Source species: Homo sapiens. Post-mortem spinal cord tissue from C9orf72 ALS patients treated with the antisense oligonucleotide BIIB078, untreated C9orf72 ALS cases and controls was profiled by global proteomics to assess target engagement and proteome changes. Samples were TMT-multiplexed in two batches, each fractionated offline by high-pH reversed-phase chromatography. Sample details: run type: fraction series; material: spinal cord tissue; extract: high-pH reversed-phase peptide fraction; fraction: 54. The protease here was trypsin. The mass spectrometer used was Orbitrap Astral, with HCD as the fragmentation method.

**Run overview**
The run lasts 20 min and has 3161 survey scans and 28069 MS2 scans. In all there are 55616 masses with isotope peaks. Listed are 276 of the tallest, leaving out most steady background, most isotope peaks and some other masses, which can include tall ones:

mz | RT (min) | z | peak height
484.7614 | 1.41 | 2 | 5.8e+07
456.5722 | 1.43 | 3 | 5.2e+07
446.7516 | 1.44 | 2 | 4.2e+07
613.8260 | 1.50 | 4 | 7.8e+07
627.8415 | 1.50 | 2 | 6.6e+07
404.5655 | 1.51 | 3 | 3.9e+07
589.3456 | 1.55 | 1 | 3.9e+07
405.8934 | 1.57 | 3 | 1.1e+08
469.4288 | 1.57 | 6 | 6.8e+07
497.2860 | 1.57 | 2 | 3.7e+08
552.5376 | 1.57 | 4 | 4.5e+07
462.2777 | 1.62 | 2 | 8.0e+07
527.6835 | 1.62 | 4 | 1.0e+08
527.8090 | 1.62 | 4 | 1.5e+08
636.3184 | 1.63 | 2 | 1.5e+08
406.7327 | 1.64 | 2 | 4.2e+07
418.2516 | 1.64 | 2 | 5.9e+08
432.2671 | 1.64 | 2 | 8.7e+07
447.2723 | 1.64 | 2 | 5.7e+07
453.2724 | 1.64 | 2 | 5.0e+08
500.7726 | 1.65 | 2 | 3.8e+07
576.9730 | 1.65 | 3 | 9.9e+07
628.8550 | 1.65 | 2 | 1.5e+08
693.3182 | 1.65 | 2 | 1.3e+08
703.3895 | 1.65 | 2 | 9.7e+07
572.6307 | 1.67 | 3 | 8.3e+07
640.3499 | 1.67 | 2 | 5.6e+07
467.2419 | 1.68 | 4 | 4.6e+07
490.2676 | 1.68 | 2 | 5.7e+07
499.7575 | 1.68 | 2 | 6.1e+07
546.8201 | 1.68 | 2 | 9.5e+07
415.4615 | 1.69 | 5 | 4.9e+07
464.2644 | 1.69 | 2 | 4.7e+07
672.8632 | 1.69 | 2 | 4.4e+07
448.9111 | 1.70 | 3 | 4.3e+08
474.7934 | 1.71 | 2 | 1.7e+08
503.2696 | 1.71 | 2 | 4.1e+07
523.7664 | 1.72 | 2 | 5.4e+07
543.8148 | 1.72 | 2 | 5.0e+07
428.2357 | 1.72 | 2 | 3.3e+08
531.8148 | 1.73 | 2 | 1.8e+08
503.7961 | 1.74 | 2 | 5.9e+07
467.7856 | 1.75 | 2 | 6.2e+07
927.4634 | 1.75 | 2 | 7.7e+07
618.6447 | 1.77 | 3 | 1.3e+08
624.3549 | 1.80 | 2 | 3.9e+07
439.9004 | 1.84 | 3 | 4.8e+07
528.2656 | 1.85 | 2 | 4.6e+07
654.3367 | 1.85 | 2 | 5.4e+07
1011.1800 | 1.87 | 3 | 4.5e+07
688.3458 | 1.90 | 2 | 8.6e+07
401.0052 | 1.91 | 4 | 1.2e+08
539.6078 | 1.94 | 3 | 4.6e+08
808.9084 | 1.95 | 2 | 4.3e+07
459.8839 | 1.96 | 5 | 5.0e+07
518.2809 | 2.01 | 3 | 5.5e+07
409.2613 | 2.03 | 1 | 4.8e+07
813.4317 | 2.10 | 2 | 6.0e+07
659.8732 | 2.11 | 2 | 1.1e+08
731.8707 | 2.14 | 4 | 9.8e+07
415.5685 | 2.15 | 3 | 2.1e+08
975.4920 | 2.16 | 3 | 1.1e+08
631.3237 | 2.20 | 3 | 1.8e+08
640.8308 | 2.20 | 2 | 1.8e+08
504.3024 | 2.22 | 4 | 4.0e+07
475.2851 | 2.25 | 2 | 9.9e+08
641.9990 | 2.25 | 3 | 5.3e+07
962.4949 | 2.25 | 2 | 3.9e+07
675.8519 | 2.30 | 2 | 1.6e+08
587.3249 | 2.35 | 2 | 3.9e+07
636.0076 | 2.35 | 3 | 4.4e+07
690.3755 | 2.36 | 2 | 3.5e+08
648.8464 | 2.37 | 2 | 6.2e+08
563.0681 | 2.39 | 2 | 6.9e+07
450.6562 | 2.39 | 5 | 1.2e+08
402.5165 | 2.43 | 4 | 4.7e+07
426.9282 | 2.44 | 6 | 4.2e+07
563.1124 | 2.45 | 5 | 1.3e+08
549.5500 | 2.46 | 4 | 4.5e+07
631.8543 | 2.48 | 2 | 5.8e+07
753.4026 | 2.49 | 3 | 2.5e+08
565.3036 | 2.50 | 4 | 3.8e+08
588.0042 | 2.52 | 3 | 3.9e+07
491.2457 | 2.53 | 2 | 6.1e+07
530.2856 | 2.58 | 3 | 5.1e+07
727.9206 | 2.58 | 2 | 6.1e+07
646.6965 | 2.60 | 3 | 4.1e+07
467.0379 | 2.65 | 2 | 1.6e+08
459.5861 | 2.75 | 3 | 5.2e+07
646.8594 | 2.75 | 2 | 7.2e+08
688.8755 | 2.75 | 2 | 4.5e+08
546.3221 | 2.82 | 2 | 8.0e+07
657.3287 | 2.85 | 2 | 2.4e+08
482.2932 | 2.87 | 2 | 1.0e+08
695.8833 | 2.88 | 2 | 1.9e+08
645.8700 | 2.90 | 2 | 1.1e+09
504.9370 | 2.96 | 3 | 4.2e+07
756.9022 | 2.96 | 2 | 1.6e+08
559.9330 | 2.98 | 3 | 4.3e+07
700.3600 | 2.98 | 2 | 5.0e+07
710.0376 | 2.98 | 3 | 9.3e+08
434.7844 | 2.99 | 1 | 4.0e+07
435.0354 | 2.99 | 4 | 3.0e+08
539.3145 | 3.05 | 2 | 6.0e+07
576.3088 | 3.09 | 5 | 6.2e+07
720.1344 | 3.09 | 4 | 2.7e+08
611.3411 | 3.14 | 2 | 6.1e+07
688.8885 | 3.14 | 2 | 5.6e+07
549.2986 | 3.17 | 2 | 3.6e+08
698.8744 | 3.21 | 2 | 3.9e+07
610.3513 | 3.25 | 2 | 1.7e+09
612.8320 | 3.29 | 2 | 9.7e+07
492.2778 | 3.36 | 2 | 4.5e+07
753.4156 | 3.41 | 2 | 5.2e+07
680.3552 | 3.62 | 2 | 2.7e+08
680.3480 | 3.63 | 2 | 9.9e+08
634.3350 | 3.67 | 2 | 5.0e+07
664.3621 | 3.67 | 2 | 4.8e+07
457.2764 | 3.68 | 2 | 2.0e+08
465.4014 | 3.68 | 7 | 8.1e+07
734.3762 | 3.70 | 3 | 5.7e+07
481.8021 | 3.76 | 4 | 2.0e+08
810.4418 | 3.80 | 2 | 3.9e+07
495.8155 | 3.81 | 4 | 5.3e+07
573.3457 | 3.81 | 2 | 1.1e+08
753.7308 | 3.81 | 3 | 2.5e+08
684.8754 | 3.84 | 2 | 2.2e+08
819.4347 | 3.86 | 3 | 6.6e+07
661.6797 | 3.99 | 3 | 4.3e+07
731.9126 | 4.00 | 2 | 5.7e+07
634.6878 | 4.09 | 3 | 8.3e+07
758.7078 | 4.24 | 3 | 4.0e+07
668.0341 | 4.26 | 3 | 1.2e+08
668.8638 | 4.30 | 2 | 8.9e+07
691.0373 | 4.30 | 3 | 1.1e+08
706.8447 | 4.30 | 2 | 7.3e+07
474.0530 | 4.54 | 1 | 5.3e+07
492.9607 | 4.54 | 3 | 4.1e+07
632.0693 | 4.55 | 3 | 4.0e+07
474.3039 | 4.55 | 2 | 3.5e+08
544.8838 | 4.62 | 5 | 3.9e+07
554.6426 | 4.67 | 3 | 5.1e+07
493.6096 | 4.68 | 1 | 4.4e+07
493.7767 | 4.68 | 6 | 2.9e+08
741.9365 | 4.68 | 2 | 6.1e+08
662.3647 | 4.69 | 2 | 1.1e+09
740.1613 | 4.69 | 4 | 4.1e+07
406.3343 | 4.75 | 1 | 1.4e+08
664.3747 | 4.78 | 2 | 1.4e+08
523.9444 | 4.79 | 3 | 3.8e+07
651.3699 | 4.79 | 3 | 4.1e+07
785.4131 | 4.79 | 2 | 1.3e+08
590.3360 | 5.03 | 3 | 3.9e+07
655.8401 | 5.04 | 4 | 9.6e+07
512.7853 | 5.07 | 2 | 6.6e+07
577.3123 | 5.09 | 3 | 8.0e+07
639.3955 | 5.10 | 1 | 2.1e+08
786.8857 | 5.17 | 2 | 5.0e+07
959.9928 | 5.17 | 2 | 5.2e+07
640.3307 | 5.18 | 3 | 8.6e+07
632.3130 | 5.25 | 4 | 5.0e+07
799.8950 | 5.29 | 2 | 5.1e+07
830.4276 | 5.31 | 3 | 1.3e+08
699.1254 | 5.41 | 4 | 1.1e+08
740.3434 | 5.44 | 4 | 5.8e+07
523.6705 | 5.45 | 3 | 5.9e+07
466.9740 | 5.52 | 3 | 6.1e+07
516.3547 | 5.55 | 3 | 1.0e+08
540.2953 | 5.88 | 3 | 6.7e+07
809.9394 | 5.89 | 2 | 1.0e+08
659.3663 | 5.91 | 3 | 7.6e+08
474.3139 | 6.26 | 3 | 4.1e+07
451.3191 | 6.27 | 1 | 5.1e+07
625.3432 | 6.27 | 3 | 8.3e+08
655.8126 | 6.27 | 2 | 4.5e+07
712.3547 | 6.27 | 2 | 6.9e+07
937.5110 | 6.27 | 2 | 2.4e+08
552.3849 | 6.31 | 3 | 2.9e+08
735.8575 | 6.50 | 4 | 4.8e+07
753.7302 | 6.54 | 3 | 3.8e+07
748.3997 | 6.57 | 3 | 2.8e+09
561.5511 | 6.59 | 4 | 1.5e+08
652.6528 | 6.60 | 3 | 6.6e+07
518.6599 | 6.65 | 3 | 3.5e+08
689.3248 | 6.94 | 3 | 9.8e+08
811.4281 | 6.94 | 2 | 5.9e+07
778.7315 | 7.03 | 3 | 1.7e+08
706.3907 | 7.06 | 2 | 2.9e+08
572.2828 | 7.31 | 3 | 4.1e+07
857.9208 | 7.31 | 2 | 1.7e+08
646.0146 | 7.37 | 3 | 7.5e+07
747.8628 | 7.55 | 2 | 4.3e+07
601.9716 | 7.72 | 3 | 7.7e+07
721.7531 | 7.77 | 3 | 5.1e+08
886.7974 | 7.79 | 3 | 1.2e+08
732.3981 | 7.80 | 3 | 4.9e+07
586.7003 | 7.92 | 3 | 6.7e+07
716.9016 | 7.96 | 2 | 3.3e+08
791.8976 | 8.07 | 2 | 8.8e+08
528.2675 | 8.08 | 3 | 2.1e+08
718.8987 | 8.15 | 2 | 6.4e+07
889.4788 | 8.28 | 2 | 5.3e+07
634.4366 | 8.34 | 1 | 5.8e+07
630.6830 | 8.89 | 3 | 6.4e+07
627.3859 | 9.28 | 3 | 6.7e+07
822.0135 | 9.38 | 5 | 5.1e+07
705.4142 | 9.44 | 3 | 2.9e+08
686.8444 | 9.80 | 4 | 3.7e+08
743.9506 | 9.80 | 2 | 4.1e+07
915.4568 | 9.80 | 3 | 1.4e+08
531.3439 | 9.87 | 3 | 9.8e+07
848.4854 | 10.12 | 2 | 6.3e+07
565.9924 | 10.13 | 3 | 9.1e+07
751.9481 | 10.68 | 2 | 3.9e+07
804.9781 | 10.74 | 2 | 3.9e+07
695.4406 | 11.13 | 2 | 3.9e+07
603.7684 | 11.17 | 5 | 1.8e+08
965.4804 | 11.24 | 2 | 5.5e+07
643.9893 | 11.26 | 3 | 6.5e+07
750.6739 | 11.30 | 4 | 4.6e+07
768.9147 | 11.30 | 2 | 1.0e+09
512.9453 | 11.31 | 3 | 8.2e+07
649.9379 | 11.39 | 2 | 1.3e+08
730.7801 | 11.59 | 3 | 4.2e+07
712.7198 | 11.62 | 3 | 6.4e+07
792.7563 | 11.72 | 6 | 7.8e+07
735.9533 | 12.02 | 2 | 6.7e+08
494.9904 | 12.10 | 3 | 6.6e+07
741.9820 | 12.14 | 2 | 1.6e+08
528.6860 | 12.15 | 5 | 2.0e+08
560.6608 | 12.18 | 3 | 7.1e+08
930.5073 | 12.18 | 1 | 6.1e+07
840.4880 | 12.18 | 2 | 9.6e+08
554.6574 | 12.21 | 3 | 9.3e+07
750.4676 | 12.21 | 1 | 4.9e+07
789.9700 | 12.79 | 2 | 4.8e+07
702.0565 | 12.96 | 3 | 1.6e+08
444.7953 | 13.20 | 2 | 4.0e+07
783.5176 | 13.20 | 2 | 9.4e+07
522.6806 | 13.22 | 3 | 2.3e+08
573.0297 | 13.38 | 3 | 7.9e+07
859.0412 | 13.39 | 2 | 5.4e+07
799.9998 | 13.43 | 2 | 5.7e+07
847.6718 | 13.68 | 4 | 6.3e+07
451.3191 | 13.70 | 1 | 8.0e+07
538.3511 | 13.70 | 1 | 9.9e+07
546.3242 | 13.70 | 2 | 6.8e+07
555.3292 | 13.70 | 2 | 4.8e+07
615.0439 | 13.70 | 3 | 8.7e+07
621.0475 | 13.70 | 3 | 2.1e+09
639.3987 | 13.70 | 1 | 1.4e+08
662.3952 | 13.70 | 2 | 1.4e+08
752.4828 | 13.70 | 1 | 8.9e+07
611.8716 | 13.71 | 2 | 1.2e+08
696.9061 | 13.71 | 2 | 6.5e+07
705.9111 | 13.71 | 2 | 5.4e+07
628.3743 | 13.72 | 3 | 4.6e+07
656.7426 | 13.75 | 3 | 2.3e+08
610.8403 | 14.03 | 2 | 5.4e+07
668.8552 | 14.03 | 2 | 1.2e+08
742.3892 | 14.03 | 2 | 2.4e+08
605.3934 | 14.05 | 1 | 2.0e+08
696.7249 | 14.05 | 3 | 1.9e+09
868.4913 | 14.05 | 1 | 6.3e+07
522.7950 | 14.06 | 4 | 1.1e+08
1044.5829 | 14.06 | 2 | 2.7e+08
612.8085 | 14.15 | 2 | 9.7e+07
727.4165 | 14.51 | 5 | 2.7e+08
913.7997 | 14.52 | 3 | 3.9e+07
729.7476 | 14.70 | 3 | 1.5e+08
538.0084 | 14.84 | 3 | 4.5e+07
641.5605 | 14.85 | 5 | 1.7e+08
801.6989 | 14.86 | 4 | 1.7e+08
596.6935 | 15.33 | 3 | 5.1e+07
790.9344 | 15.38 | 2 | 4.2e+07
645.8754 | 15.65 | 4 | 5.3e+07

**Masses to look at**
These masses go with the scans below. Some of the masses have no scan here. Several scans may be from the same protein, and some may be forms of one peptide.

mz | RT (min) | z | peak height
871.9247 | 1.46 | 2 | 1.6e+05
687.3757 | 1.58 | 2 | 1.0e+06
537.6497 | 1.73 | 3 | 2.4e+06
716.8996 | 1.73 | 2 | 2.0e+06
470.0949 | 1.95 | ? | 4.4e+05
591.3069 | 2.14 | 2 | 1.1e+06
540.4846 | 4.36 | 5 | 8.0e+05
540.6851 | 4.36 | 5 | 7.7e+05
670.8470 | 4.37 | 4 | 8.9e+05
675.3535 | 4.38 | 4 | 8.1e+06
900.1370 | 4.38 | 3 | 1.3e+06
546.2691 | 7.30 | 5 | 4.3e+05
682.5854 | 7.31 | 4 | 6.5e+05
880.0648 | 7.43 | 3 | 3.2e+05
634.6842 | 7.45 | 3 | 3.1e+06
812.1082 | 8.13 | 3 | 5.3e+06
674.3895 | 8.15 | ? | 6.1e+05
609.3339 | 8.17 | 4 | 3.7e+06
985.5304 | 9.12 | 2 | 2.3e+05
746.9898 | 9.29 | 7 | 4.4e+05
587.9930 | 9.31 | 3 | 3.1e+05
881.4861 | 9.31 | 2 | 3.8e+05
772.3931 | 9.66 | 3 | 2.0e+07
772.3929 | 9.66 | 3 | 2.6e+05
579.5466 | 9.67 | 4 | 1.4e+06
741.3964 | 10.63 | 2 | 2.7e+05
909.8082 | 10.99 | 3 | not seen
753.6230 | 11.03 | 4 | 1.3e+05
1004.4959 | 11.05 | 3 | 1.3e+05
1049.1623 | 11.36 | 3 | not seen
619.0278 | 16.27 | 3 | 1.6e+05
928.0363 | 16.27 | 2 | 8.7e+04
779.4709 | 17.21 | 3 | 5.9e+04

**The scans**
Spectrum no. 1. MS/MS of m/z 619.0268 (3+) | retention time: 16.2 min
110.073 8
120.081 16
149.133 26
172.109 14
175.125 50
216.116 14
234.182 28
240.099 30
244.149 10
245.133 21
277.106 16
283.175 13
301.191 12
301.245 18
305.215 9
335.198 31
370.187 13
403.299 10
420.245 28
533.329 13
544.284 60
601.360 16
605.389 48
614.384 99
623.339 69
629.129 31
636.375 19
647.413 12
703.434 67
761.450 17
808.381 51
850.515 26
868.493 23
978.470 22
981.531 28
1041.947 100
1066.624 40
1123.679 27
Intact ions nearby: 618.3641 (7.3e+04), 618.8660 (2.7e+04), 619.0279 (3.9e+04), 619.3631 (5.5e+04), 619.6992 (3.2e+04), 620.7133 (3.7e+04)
Matches:
#1 [TMTpro]-DLLGFMLFYK[TMTpro]	99%
Protein: Insulin receptor (INSR, P06213)
Marked peaks: y2 +YK[TMTpro] at 614.384; y3 +F at 761.450; b1 +[TMTpro]-D at 420.245; b2 +L at 533.329; b4 +LG at 703.434; b5 +F at 850.515; b6 +M at 981.531; imm F at 120.081; cleaved tag at 305.215

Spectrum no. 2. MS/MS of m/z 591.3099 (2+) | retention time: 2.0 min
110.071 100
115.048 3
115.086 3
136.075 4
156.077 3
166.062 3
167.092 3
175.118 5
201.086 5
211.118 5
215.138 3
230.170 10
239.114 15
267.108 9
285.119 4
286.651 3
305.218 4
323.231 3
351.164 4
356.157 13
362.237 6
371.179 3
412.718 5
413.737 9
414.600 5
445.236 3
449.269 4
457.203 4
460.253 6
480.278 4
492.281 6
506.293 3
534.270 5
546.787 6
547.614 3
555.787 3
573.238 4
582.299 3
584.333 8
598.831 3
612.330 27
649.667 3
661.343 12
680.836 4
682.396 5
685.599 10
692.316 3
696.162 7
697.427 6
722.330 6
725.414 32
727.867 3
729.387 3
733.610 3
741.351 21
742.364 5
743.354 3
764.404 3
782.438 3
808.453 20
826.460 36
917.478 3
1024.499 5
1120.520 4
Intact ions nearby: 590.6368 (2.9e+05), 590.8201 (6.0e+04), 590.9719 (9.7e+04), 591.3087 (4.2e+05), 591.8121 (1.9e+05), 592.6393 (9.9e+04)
Matches:
#1 [TMTpro]-GSYLTHEA	99%
Protein: Cell adhesion molecule 4 (CADM4, Q8NFZ8)
Marked peaks: y3 +HEA at 356.157; y4 +T at 457.203; b1 +[TMTpro]-G at 362.237; b2 +S at 449.269; b3 +Y at 612.330; b4 +L at 725.414; b5 +T at 826.460; b7^2 +HE at 546.787; y2-18 at 201.086; b5-18 at 808.453; a3 at 584.333; precursor-18^2 at 582.299; internal TH-28 at 211.118; internal LT at 215.138; internal TH at 239.114; internal HE at 267.108; imm H at 110.071; imm Y at 136.075

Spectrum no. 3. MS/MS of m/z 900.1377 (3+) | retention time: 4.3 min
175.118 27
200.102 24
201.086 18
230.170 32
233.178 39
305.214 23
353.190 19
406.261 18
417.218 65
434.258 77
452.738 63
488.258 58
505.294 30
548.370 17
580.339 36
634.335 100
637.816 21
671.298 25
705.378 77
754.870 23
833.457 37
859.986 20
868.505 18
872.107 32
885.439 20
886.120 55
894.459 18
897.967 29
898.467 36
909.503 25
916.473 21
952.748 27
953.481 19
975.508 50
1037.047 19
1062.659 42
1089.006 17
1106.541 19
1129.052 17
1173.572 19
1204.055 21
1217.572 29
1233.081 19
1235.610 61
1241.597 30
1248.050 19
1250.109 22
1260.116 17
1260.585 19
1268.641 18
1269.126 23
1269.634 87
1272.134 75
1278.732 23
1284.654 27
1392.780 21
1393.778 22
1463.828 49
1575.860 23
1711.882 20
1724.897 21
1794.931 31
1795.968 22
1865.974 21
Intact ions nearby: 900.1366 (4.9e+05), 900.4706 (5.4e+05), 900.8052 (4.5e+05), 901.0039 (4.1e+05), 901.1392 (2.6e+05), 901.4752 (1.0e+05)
Matches:
#1 [TMTpro]-EAEAQAAMEANSEGSLTRPK[TMTpro]	99%
Protein: Complexin-1 (CPLX1, O14810)
Marked peaks: y2 +PK[TMTpro] at 548.370; y7 at 1062.659; y9 +SE at 1278.732; y10 +N at 1392.780; y11 +A at 1463.828; y14 +AME at 1794.931; y14^2 at 897.967; y15 +A at 1865.974; b1 +[TMTpro]-E at 434.258; b2 +A at 505.294; b3 +E at 634.335; b4 +A at 705.378; b7 +QAA at 975.508; b8 +M at 1106.541; b9 +E at 1235.610; b9-18 at 1217.572; a1 at 406.261; precursor-17^3 at 894.459; cleaved tag at 305.214; y14^2 13C at 898.467; y10 13C at 1393.778

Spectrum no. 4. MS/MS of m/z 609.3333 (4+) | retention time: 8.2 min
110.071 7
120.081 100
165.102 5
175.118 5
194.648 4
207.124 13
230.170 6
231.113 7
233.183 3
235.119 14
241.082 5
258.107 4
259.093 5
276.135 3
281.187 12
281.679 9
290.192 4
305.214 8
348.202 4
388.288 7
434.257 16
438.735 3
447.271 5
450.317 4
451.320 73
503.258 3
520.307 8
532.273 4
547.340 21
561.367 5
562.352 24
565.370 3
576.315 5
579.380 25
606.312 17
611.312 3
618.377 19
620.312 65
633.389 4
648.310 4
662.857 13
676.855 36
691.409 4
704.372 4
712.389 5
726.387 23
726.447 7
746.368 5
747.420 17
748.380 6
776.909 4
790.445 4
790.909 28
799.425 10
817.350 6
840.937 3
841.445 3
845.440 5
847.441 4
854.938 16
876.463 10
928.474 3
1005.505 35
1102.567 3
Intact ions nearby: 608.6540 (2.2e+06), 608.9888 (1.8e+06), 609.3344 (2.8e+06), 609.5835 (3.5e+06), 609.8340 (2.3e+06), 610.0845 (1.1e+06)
Matches:
#1 [TMTpro]-ELAEEEPHLVEQFQK[TMTpro]	99%
Protein: Peroxisomal biogenesis factor 19 (PEX19, P40855)
Marked peaks: y1 +K[TMTpro] at 451.320; y2 +Q at 579.380; y2^2 at 290.192; y3 +F at 726.447; y12^3 at 606.312; b1 +[TMTpro]-E at 434.257; b2 +L at 547.340; b3 +A at 618.377; b4 +E at 747.420; b5 +E at 876.463; b6 +E at 1005.505; b7 +P at 1102.567; b8^2 +H at 620.312; b9^2 +L at 676.855; b10^2 +V at 726.387; b11^2 +E at 790.909; b12^2 +Q at 854.938; b13^2 +F at 928.474; y2-18 at 561.367; y2-17 at 562.352; y2-17^2 at 281.679; b8-18^2 at 611.312; internal PH-28 at 207.124; internal PH at 235.119; internal EE-18 at 241.082; internal EQ at 258.107; internal EE at 259.093; internal QF at 276.135; internal PHL at 348.202; internal PHLV at 447.271; internal PHLVE at 576.315; internal PHLVEQ at 704.372; imm H at 110.071; imm F at 120.081; cleaved tag at 305.214
Probably mixed in: [TMTpro]-SQLSC[Carbamidomethyl]VVVDDIER [z=3] - y1 at 175.118; b2 at 520.307; y4 at 532.273; b3 at 633.389; y6 at 746.368; y7 at 845.440

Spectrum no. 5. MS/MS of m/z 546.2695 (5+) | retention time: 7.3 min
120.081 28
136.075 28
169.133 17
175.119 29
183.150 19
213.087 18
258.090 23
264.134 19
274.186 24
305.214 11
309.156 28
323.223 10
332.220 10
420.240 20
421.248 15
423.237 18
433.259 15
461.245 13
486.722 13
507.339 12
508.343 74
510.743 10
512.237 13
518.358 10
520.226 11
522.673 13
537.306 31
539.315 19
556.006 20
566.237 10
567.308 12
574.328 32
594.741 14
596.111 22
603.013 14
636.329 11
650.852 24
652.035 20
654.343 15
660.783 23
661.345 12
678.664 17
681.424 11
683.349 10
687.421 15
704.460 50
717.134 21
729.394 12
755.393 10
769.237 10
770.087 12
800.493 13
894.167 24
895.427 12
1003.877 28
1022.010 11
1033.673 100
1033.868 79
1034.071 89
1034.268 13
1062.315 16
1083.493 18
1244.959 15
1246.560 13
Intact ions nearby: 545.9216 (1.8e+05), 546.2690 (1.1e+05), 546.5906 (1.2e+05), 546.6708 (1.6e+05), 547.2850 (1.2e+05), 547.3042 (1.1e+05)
Matches:
#1 [TMTpro]-DFSEDQGYPDPPNPC[Carbamidomethyl]PVGK[TMTpro]	90%
Protein: Neuroendocrine protein 7B2 (SCG5, P05408)
Marked peaks: y2 +GK[TMTpro] at 508.343; y4 +PV at 704.460; b1 +[TMTpro]-D at 420.240; b2 +F at 567.308; b3 +S at 654.343; b7 at 1083.493; b8 +Y at 1246.560; b3-18 at 636.329; a2 at 539.315; internal PPN at 309.156; internal PPNPC[Carbamidomethyl] at 566.237; imm F at 120.081; imm Y at 136.075; cleaved tag at 305.214

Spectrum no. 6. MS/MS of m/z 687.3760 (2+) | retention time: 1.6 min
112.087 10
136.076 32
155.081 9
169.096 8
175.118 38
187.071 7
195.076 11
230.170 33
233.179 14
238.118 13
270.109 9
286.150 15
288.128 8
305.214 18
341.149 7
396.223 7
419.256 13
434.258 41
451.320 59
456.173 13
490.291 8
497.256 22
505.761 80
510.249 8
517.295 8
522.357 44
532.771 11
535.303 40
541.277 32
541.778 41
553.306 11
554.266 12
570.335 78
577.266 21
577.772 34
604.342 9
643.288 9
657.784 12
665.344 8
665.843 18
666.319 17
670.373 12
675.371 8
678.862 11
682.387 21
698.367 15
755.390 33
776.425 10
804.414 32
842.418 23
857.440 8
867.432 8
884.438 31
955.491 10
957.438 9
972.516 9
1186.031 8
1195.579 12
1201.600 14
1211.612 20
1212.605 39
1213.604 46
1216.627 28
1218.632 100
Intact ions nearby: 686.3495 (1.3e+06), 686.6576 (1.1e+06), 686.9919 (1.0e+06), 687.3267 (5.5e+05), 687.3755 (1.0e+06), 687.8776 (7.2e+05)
Matches:
#1 [TMTpro]-NANAEPAVQR	99%
Protein: CD99 antigen (CD99, P14209)
Marked peaks: y1 +R at 175.118; y5 at 570.335; y9 at 955.491; b1 +[TMTpro]-N at 419.256; b2 +A at 490.291; b4 +NA at 675.371; b5 +E at 804.414; y2-17 at 286.150; y5-17 at 553.306; y8-17 at 867.432; b6-17 at 884.438; a5 at 776.425; precursor-17^2 at 678.862; internal PAVQ at 396.223; imm R-17 at 112.087; cleaved tag at 305.214

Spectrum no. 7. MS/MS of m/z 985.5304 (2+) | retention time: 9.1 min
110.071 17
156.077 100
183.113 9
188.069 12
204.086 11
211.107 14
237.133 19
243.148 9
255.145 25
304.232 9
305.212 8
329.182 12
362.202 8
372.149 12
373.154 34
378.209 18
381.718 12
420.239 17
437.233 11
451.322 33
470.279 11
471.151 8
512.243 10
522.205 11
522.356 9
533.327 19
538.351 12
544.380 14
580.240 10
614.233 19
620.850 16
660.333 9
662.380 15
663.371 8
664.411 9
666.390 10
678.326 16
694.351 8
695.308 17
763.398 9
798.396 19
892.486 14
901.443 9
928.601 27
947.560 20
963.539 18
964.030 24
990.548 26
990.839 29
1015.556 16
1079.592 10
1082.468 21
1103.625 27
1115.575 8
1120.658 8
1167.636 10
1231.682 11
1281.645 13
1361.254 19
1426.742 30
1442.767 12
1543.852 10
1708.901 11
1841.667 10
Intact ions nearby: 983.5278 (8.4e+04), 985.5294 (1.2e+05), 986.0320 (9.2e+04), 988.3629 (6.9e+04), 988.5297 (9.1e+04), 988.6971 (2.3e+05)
Matches:
#1 [TMTpro]-DLETQVIQLNEQVH	99%
Protein: Microtubule-associated protein RP/EB family member 2 (MAPRE2, Q15555)
Marked peaks: y1 +H at 156.077; y2 +V at 255.145; y4 +EQ at 512.243; y9 at 1079.592; b1 +[TMTpro]-D at 420.239; b2 +L at 533.327; b3 +E at 662.380; b6 +TQV at 990.548; b7 +I at 1103.625; b8 +Q at 1231.682; y2-18 at 237.133; internal TQV at 329.182; internal NEQ at 372.149; imm H at 110.071; cleaved tag at 305.212

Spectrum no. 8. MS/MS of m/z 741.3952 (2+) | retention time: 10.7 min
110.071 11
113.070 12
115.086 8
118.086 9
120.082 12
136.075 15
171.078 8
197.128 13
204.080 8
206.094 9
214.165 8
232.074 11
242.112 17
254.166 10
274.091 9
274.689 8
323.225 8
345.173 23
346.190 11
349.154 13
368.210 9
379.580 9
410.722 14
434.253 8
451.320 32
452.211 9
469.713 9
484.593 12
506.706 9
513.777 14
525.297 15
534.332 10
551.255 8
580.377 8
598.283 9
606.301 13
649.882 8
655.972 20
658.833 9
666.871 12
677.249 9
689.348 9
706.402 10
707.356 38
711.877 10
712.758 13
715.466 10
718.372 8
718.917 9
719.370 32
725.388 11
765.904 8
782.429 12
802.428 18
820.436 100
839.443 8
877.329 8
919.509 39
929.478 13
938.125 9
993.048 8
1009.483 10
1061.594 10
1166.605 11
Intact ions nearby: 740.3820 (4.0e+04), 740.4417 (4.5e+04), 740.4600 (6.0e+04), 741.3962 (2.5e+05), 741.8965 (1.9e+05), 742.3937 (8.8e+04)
Matches:
#1 [TMTpro]-EGDTLVLTC[Carbamidomethyl]AV	99%
Protein: Cell adhesion molecule 4 (CADM4, Q8NFZ8)
Marked peaks: y1 +V at 118.086; y3 +C[Carbamidomethyl]A at 349.154; b1 +[TMTpro]-E at 434.253; b3 +GD at 606.301; b4 +T at 707.356; b5 +L at 820.436; b6 +V at 919.509; b4-18 at 689.348; b5-18 at 802.428

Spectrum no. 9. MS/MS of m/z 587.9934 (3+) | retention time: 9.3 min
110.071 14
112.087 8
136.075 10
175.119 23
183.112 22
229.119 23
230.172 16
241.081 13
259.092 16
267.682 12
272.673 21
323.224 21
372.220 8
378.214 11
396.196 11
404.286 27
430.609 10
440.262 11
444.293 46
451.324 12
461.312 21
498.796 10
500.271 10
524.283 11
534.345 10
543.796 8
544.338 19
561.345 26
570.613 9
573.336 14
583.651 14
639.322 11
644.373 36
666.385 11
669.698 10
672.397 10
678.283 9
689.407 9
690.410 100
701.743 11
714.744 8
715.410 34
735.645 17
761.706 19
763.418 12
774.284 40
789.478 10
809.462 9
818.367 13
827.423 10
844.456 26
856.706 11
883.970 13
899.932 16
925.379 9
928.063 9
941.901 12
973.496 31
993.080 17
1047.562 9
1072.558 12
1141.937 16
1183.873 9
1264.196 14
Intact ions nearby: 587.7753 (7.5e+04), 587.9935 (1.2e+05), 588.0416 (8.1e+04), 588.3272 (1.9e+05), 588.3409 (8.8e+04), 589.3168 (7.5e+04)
Matches:
#1 [TMTpro]-VGTQVEEAAEGVLR	99%
Protein: E3 ubiquitin-protein ligase TRIM56 (TRIM56, Q9BRZ2)
Marked peaks: y1 +R at 175.119; y4 +GVL at 444.293; y5 +E at 573.336; y6 +A at 644.373; y7 +A at 715.410; y8 +E at 844.456; y9 +E at 973.496; y10 +V at 1072.558; b1 +[TMTpro]-V at 404.286; b4 +GTQ at 690.410; b5 +V at 789.478; b7 +EE at 1047.562; y8-17 at 827.423; b3-18 at 544.338; b4-18 at 672.397; internal VE at 229.119; internal EE-18 at 241.081; internal EE at 259.092; imm R-17 at 112.087

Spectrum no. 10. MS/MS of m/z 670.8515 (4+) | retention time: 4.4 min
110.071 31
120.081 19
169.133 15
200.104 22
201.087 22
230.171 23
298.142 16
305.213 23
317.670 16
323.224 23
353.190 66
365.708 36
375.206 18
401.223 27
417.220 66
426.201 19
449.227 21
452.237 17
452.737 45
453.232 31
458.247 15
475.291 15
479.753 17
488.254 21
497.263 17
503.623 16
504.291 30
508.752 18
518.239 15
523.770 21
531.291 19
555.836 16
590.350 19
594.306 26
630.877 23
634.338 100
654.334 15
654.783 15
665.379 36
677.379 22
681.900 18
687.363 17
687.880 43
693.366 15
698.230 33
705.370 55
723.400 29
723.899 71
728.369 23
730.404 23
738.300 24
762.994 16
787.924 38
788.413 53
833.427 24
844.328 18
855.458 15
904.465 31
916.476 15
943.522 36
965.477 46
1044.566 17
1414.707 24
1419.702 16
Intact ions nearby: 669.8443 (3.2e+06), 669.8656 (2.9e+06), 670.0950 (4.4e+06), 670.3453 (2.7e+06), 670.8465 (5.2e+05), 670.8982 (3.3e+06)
Matches:
#1 [TMTpro]-EAEAQAAMEANSEGSLT[Dehydrated]RPK[TMTpro]	10%
#2 [TMTpro]-EAEAQAAMEANS[Dehydrated]EGSLTRPK[TMTpro]	10%
#3 [TMTpro]-EAEAQAAMEANSEGS[Dehydrated]LTRPK[TMTpro]	10%
Positional isomers that this scan does not fully resolve.
Protein: Complexin-1 (CPLX1, O14810), if the peptide is right
Marked peaks (top candidate): y10^2 at 687.880; y11^2 +A at 723.400; y12^2 +E at 787.924; b3 +[TMTpro]-EAE at 634.338; b4 +A at 705.370; b5 +Q at 833.427; b6 +A at 904.465; b4-18 at 687.363; a4 at 677.379; cleaved tag at 305.213

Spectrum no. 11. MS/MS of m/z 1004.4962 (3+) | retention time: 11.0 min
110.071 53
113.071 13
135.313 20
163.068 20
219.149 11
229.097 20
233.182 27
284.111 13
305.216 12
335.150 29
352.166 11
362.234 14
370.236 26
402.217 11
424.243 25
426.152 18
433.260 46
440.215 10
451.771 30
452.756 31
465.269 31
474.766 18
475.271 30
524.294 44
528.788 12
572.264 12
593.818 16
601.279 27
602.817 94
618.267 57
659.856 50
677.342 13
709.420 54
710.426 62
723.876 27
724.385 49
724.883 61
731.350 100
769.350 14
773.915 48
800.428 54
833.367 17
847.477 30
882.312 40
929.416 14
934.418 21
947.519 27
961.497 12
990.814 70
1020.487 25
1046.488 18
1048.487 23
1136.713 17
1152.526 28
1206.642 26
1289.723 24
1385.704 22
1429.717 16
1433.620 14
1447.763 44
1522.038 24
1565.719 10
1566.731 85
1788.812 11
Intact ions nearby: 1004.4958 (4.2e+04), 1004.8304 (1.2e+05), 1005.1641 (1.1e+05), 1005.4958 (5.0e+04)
Matches:
#1 [TMTpro]-ALGYHTQELEVYQELSDLPGEC[Carbamidomethyl]R	90%
Protein: Tetratricopeptide repeat protein 28 (TTC28, Q96AY4)
Marked peaks: y2 +C[Carbamidomethyl]R at 335.150; y5 +PGE at 618.267; y6 +L at 731.350; y9 +LSD at 1046.488; y13 at 1565.719; b4 at 709.420; b6 +HT at 947.519; b8^2 +QE at 602.817; b10^2 +LE at 723.876; b6-18^2 at 465.269; b8-18^2 at 593.818; b10-17 at 1429.717; imm H at 110.071; cleaved tag at 305.216

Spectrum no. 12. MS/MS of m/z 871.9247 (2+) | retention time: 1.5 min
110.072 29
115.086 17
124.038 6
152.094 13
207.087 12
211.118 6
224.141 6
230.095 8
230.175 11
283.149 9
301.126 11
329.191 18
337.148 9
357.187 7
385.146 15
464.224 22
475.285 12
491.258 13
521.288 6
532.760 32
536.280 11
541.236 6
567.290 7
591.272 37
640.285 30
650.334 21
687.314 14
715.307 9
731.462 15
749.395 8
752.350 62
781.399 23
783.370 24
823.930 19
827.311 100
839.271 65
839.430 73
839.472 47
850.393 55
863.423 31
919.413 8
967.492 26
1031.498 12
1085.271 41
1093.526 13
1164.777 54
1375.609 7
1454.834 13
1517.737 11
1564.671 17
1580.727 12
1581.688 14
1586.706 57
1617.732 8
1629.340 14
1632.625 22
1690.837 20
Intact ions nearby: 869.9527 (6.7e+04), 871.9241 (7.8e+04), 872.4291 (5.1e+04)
Matches:
#1 [TMTpro]-C[Carbamidomethyl]ANVNNSSTTSQR	90%
Protein: DENN domain-containing protein 4C (DENND4C, Q5VZ89)
Marked peaks: y4 at 491.258; y10 at 1093.526; b2 +[TMTpro]-C[Carbamidomethyl]A at 536.280; b3 +N at 650.334; b4 +V at 749.395; b5 +N at 863.423

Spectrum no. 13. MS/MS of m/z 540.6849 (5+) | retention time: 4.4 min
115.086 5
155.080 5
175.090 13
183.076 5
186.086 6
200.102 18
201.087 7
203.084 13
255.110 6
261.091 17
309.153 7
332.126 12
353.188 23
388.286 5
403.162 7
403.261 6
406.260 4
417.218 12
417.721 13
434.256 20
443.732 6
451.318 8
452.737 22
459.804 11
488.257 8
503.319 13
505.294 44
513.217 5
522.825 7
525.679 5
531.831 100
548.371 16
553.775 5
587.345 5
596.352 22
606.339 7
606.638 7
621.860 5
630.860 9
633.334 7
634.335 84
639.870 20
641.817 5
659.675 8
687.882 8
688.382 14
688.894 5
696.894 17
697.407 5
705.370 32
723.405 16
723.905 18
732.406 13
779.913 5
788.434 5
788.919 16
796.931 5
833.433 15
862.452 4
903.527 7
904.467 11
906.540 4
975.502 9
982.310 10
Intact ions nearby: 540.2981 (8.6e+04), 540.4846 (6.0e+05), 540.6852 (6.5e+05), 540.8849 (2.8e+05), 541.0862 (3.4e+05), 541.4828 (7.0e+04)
Matches:
#1 [TMTpro]-EAEAQAAMEANSEGSLTRPK[TMTpro] with an M+1 precursor	99%
Protein: Complexin-1 (CPLX1, O14810)
Marked peaks: y1 +K[TMTpro] at 451.318; y2 +P at 548.371; y4^2 +TR at 403.261; y5^2 +L at 459.804; y6^2 +S at 503.319; y7^2 +G at 531.831; y8^2 +E at 596.352; y9^2 +S at 639.870; y10^2 +N at 696.894; y11^2 +A at 732.406; y12^2 +E at 796.931; y13^2 +M at 862.452; b1 +[TMTpro]-E at 434.256; b2 +A at 505.294; b3 +E at 634.335; b4 +A at 705.370; b5 +Q at 833.433; b6 +A at 904.467; b7 +A at 975.502; y7-18^2 at 522.825; y8-18^2 at 587.345; y9-18^2 at 630.860; y10-18^2 at 687.882; y10-17^2 at 688.382; y11-18^2 at 723.405; a1 at 406.260; a3 at 606.339; internal AM-28 at 175.090; internal AE-18 at 183.076; internal AN at 186.086; internal AQ at 200.102; internal AE at 201.087; internal AM at 203.084; internal ME at 261.091; internal AME at 332.126; internal AAME at 403.162; y11-18^2 13C at 723.905

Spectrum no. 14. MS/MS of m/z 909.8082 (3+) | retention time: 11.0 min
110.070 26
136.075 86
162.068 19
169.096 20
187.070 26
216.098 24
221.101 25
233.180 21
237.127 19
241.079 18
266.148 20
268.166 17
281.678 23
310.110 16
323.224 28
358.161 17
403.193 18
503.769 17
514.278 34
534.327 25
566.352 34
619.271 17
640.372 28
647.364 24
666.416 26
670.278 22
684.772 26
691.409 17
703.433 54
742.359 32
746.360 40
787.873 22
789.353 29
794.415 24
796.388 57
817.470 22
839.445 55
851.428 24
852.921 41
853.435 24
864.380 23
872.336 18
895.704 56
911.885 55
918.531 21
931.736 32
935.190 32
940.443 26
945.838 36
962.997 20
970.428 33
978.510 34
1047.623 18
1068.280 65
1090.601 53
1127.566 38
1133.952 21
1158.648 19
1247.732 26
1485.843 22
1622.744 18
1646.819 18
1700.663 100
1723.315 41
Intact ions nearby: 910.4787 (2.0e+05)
Matches:
#1 [TMTpro]-DLGLSESGEDVNAAILDESGK[TMTpro]	50%
#2 [TMTpro]-SEDSGIGLSASSPELSEHLRVPR	10%
Another sequence also explains some of the peaks.
Protein: Protein disulfide-isomerase A4 (PDIA4, P13667), if the peptide is right
Marked peaks (top candidate): y5 at 839.445; b4 at 703.433; y14-17^2 at 852.921

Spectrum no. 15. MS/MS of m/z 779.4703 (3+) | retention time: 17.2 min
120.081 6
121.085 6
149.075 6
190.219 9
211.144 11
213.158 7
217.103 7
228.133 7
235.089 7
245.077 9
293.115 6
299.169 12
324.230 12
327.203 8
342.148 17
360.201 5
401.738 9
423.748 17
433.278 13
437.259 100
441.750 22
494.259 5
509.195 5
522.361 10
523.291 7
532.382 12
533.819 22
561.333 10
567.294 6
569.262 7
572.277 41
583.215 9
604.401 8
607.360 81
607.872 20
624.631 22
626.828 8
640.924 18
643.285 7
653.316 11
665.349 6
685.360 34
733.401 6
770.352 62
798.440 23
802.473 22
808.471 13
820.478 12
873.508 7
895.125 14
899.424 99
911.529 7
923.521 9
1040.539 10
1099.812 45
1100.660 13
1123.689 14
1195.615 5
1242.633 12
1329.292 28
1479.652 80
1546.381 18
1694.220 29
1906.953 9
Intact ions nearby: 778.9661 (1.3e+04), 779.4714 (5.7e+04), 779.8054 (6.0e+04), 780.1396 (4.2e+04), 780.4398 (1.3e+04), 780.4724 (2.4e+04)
Matches:
#1 [TMTpro]-QQLQALNLLVILLPDANR	99%
Protein: Rho GTPase-activating protein 18 (ARHGAP18, Q8N392)
Marked peaks: y3 +ANR at 360.201; y5 +PD at 572.277; y6 +L at 685.360; y7 +L at 798.440; y8 +I at 911.529; y10 +LV at 1123.689; b1 +[TMTpro]-Q at 433.278; b2 +Q at 561.333; b4 +LQ at 802.473; b5 +A at 873.508; b7 +LN at 1100.660

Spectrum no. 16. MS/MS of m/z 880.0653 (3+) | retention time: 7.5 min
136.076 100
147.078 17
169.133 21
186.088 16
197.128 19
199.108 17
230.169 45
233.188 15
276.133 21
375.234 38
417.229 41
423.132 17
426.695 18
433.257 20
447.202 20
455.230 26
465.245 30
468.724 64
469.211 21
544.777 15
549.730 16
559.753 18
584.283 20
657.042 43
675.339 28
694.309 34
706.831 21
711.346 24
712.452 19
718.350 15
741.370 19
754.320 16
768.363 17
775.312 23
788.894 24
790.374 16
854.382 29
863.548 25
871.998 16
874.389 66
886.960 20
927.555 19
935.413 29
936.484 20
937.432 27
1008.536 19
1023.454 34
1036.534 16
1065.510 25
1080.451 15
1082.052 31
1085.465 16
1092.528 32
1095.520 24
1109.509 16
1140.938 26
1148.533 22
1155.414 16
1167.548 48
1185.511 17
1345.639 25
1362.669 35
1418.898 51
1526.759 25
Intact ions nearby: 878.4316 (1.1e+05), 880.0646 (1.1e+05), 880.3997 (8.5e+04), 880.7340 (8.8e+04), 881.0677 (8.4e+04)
Matches:
#1 [TMTpro]-C[Carbamidomethyl]GGDGTTC[Carbamidomethyl]YPVAGTFDANDLSR	90%
Protein: Papilin (PAPLN, O95428)
Marked peaks: y3 +LSR at 375.234; y6 +AND at 675.339; y7 +D at 790.374; y8 +F at 937.432; y10 +GT at 1095.520; y13 +PVA at 1362.669; b1 +[TMTpro]-C[Carbamidomethyl] at 465.245; b4 +GGD at 694.309; y11-18 at 1148.533; y13-17 at 1345.639; b7-18 at 935.413; precursor-17^3 at 874.389; imm Y at 136.076

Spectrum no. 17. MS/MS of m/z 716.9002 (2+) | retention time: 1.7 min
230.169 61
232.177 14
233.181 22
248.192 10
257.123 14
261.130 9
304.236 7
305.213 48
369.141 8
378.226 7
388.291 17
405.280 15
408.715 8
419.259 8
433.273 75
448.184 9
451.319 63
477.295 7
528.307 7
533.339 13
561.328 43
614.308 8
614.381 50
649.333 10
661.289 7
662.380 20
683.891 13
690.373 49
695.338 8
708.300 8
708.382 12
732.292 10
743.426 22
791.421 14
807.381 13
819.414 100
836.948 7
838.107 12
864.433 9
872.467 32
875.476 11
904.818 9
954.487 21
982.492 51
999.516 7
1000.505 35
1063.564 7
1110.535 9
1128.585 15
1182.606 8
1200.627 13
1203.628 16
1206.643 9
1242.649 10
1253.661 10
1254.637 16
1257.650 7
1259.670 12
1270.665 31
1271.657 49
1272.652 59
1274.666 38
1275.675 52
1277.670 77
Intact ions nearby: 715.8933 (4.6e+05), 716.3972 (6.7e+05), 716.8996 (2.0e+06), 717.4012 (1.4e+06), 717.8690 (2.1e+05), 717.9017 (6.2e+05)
Matches:
#1 [TMTpro]-QAGEEYK[TMTpro]	95%
Protein: Titin (TTN, Q8WZ42)
Marked peaks: y1 +K[TMTpro] at 451.319; y2 +Y at 614.381; y3 +E at 743.426; y4 +E at 872.467; b1 +[TMTpro]-Q at 433.273; b3 +AG at 561.328; b4 +E at 690.373; b5 +E at 819.414; a1 at 405.280; a3 at 533.339; a4 at 662.380; a5 at 791.421; precursor-17^2 at 708.382; cleaved tag at 305.213

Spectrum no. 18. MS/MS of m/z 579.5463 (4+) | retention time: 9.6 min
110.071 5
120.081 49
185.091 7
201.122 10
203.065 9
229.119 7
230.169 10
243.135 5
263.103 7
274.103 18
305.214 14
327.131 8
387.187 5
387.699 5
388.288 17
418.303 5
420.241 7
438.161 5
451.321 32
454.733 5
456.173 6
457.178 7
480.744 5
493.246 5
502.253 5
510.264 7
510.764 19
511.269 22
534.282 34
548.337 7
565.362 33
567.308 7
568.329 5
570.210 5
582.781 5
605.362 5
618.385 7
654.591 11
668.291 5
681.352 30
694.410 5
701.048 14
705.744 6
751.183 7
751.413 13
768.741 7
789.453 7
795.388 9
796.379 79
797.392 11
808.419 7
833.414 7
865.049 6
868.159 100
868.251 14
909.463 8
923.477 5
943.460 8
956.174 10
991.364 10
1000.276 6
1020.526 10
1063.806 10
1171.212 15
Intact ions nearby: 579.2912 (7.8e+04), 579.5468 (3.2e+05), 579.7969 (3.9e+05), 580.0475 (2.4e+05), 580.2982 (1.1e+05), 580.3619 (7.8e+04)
Matches:
#1 [TMTpro]-DGGFDLSDALPDNENK[TMTpro]	99%
Protein: CD99 antigen (CD99, P14209)
Marked peaks: y1 +K[TMTpro] at 451.321; y2 +N at 565.362; y3 +E at 694.410; y5 +DN at 923.477; y6 +P at 1020.526; y6^2 at 510.764; y7^2 +L at 567.308; b1 +[TMTpro]-D at 420.241; b3 +GG at 534.282; b4 +F at 681.352; b5 +D at 796.379; b6 +L at 909.463; y2-17 at 548.337; y6-17^2 at 502.253; internal SDA at 274.103; internal PDN at 327.131; internal LSDA at 387.187; internal PDNE at 456.173; internal PDNEN at 570.210; imm F at 120.081; cleaved tag at 305.214; y6^2 13C at 511.269

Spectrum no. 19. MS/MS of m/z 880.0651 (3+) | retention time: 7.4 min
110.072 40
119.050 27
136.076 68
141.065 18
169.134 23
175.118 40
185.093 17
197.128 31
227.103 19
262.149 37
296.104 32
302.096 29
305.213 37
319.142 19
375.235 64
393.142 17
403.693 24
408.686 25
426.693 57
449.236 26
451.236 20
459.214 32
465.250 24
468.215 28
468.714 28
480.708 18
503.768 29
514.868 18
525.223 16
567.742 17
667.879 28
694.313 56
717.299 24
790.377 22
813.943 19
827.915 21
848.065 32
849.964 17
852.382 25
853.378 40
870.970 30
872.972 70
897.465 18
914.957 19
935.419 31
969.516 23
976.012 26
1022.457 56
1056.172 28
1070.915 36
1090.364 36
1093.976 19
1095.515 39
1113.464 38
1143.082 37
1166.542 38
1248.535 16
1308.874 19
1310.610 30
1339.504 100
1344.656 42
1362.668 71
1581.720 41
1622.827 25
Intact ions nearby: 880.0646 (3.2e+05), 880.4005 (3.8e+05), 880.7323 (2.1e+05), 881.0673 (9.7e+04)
The same precursor as scan 16 and at about the same time. Recurring here: that scan's b1, b4, y3, y7, y10 and y13.
Matches:
#1 [TMTpro]-C[Carbamidomethyl]GGDGTTC[Carbamidomethyl]YPVAGTFDANDLSR	99%
Protein: Papilin (PAPLN, O95428)
Marked peaks: y1 +R at 175.118; y2 +S at 262.149; y3 +L at 375.235; y7 at 790.377; y10 +GTF at 1095.515; y11 +A at 1166.542; y13 +PV at 1362.668; b1 +[TMTpro]-C[Carbamidomethyl] at 465.250; b4 +GGD at 694.313; b6 +GT at 852.382; b8 +TC[Carbamidomethyl] at 1113.464; y13-18 at 1344.656; b7-18 at 935.419; imm Y at 136.076; cleaved tag at 305.213

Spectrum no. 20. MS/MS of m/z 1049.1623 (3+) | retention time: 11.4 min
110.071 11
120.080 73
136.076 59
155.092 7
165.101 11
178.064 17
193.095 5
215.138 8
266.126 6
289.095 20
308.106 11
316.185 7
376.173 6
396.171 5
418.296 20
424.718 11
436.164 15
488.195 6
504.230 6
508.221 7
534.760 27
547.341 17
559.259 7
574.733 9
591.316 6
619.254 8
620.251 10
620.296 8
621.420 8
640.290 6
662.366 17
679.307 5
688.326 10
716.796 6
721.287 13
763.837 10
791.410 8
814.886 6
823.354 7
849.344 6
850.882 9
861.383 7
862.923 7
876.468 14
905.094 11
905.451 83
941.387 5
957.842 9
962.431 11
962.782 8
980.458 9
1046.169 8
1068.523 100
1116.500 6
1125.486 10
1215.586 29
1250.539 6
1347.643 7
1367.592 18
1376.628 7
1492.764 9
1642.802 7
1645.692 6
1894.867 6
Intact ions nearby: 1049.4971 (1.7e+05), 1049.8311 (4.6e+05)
Matches:
#1 [TMTpro]-LEDEGGYFC[Carbamidomethyl]QLYTEDTHHQIATLT	90%
Protein: Cell adhesion molecule 4 (CADM4, Q8NFZ8)
Marked peaks: y14 at 1642.802; b1 +[TMTpro]-L at 418.296; b2 +E at 547.341; b3 +D at 662.366; b4 +E at 791.410; b6 +GG at 905.451; b7 +Y at 1068.523; b8 +F at 1215.586; b18^2 at 1250.539; y2-18 at 215.138; y3-18 at 316.185; internal HQ at 266.126; internal C[Carbamidomethyl]Q at 289.095; internal FC[Carbamidomethyl] at 308.106; internal THH at 376.173; internal FC[Carbamidomethyl]Q at 436.164; internal THHQ at 504.230; imm H at 110.071; imm F at 120.080; imm Y at 136.076

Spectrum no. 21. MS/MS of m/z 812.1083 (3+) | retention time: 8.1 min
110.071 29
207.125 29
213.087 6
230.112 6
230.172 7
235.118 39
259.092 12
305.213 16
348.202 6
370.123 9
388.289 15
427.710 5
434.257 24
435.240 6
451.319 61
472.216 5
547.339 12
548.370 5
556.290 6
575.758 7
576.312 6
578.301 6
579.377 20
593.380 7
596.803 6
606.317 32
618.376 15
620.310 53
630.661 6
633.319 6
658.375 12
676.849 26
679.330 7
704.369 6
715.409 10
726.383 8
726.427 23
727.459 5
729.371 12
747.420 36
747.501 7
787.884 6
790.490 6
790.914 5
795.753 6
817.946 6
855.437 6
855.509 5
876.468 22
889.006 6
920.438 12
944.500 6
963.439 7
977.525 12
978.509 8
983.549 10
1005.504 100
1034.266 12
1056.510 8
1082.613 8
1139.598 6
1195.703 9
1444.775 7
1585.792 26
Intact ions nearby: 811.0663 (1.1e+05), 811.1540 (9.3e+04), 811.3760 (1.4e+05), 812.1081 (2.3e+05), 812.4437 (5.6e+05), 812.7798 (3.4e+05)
The same neutral mass as scan 4, at another charge and at about the same time. Recurring here: scan 4's b6, b8^2, b9^2, b10^2, b11^2, y1, y2 and y12^3.
Matches:
#1 [TMTpro]-ELAEEEPHLVEQFQK[TMTpro]	99%
Protein: Peroxisomal biogenesis factor 19 (PEX19, P40855)
Marked peaks: y1 +K[TMTpro] at 451.319; y2 +Q at 579.377; y5 +EQF at 983.549; y6 +V at 1082.613; y7 +L at 1195.703; y9^2 +PH at 715.409; y12^3 +EEE at 606.317; y13^2 +A at 944.500; b1 +[TMTpro]-E at 434.257; b2 +L at 547.339; b3 +A at 618.376; b4 +E at 747.420; b5 +E at 876.468; b6 +E at 1005.504; b8^2 +PH at 620.310; b9^2 +L at 676.849; b10^2 +V at 726.383; b11^2 +E at 790.914; y8-17^2 at 658.375; internal PH-28 at 207.125; internal PH at 235.118; internal EE at 259.092; internal PHL at 348.202; internal PHLVE at 576.312; internal PHLVEQ at 704.369; imm H at 110.071; cleaved tag at 305.213

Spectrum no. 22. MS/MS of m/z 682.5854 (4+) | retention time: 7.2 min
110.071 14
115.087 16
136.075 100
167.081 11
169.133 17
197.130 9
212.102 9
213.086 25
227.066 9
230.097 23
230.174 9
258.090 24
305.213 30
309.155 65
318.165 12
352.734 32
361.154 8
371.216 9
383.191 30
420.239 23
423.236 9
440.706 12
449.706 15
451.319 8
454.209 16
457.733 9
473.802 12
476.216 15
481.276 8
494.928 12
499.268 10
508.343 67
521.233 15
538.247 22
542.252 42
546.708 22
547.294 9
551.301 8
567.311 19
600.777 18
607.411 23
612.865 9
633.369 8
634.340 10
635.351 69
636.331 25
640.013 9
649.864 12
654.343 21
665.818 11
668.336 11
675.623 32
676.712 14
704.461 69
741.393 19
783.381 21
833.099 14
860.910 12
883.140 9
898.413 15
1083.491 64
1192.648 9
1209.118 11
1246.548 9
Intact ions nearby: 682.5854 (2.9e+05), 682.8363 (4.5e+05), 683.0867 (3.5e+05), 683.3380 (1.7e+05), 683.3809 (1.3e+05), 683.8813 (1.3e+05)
Same neutral mass as scan 5, in a different charge state and at about the same time. The peaks in common include that scan's b1, b2, b3, b7, b8, y2 and y4.
Matches:
#1 [TMTpro]-DFSEDQGYPDPPNPC[Carbamidomethyl]PVGK[TMTpro]	99%
Protein: Neuroendocrine protein 7B2 (SCG5, P05408)
Marked peaks: y1 +K[TMTpro] at 451.319; y2 +G at 508.343; y3 +V at 607.411; y4 +P at 704.461; y4^2 at 352.734; y6^2 +PC[Carbamidomethyl] at 481.276; y9^2 +PPN at 635.351; y11^2 +PD at 741.393; b1 +[TMTpro]-D at 420.239; b2 +F at 567.311; b3 +S at 654.343; b4 +E at 783.381; b5 +D at 898.413; b7 +QG at 1083.491; b8 +Y at 1246.548; b3-18 at 636.331; internal PV-28 at 169.133; internal PV at 197.130; internal PN at 212.102; internal PD at 213.086; internal PC[Carbamidomethyl]-28 at 230.097; internal PC[Carbamidomethyl] at 258.090; internal PPN at 309.155; internal PC[Carbamidomethyl]PV at 454.209; internal PDPPN at 521.233; imm Y at 136.075; cleaved tag at 305.213

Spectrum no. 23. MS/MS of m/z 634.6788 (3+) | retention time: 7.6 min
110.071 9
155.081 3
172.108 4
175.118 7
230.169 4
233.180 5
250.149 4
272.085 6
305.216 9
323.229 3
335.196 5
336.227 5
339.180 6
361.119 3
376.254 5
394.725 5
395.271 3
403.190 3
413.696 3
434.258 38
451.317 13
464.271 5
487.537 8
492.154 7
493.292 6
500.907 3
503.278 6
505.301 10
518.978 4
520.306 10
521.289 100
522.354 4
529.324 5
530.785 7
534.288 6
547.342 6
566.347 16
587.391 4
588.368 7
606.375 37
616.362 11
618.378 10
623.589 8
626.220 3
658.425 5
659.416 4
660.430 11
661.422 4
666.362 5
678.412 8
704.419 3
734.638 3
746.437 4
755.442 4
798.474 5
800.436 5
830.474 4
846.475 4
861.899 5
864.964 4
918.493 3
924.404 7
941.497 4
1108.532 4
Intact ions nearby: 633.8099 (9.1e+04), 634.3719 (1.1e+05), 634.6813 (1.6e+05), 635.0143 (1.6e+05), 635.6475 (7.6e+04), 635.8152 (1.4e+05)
Matches:
#1 [TMTpro]-AELQGDGPGDASLVLR	90%
Protein: Hyaluronan and proteoglycan link protein 4 (HAPLN4, Q86UW8)
Marked peaks: y1 +R at 175.118; y5 at 587.391; y6 +A at 658.425; y8 +GD at 830.474; y9^2 +P at 464.271; b1 +[TMTpro]-A at 376.254; b2 +E at 505.301; b3 +L at 618.378; b4 +Q at 746.437; b6 +GD at 918.493; y7-18 at 755.442; cleaved tag at 305.216

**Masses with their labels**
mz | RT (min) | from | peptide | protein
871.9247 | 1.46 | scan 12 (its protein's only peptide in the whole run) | [TMTpro]-C[Carbamidomethyl]ANVNNSSTTSQR | DENND4C (rests on one peptide)
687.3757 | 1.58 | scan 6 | [TMTpro]-NANAEPAVQR | CD99
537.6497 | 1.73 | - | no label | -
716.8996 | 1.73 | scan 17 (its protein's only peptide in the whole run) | [TMTpro]-QAGEEYK[TMTpro] | TTN (rests on one peptide)
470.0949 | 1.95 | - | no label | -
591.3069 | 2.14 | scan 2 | [TMTpro]-GSYLTHEA | CADM4
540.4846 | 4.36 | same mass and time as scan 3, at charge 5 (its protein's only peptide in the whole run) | [TMTpro]-EAEAQAAMEANSEGSLTRPK[TMTpro] | CPLX1 (rests on one peptide)
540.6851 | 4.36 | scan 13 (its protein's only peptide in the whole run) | [TMTpro]-EAEAQAAMEANSEGSLTRPK[TMTpro] with an M+1 precursor | CPLX1 (rests on one peptide)
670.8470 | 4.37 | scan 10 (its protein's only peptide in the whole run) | [TMTpro]-EAEAQAAMEANSEGSLT[Dehydrated]RPK[TMTpro] (only a guess) | CPLX1, if the peptide is right (rests on one peptide)
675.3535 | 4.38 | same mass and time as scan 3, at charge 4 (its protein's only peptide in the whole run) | [TMTpro]-EAEAQAAMEANSEGSLTRPK[TMTpro] | CPLX1 (rests on one peptide)
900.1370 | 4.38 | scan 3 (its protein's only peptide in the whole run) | [TMTpro]-EAEAQAAMEANSEGSLTRPK[TMTpro] | CPLX1 (rests on one peptide)
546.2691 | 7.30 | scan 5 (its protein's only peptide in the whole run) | [TMTpro]-DFSEDQGYPDPPNPC[Carbamidomethyl]PVGK[TMTpro] | SCG5 (rests on one peptide)
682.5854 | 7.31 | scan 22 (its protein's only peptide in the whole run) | [TMTpro]-DFSEDQGYPDPPNPC[Carbamidomethyl]PVGK[TMTpro] | SCG5 (rests on one peptide)
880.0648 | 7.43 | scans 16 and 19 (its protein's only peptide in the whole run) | [TMTpro]-C[Carbamidomethyl]GGDGTTC[Carbamidomethyl]YPVAGTFDANDLSR | PAPLN (rests on one peptide)
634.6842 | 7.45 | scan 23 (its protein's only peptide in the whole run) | [TMTpro]-AELQGDGPGDASLVLR | HAPLN4 (rests on one peptide)
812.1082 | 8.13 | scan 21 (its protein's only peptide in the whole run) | [TMTpro]-ELAEEEPHLVEQFQK[TMTpro] | PEX19 (rests on one peptide)
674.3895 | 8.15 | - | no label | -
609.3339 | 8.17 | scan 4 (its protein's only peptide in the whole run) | [TMTpro]-ELAEEEPHLVEQFQK[TMTpro] | PEX19 (rests on one peptide)
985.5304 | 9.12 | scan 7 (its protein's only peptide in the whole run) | [TMTpro]-DLETQVIQLNEQVH | MAPRE2 (rests on one peptide)
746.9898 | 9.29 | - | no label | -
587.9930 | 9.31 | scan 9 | [TMTpro]-VGTQVEEAAEGVLR | TRIM56
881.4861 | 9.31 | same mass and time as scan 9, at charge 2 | [TMTpro]-VGTQVEEAAEGVLR | TRIM56
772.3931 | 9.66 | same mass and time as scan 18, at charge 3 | [TMTpro]-DGGFDLSDALPDNENK[TMTpro] | CD99
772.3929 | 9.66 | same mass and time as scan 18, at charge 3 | [TMTpro]-DGGFDLSDALPDNENK[TMTpro] | CD99
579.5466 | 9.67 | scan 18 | [TMTpro]-DGGFDLSDALPDNENK[TMTpro] | CD99
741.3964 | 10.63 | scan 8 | [TMTpro]-EGDTLVLTC[Carbamidomethyl]AV | CADM4
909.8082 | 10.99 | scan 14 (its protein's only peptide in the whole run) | [TMTpro]-DLGLSESGEDVNAAILDESGK[TMTpro] (uncertain) | PDIA4, if the peptide is right (rests on one peptide)
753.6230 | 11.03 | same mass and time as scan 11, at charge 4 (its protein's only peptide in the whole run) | [TMTpro]-ALGYHTQELEVYQELSDLPGEC[Carbamidomethyl]R | TTC28 (rests on one peptide)
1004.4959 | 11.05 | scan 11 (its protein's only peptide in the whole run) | [TMTpro]-ALGYHTQELEVYQELSDLPGEC[Carbamidomethyl]R | TTC28 (rests on one peptide)
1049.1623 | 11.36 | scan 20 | [TMTpro]-LEDEGGYFC[Carbamidomethyl]QLYTEDTHHQIATLT | CADM4
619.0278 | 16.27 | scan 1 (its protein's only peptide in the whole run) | [TMTpro]-DLLGFMLFYK[TMTpro] | INSR (rests on one peptide)
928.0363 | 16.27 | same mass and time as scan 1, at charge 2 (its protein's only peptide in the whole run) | [TMTpro]-DLLGFMLFYK[TMTpro] | INSR (rests on one peptide)
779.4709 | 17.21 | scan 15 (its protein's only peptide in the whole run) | [TMTpro]-QQLQALNLLVILLPDANR | ARHGAP18 (rests on one peptide)

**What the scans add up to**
- Scans 2, 8 and 20: 3 peptides of Cell adhesion molecule 4 (CADM4, Q8NFZ8). These scans cover residues 96-119, 237-247 and 353-360 of its 388 residues.
- Scans 6 and 18: 2 peptides of CD99 antigen (CD99, P14209). These scans cover residues 23-38 and 171-180 of its 185 residues.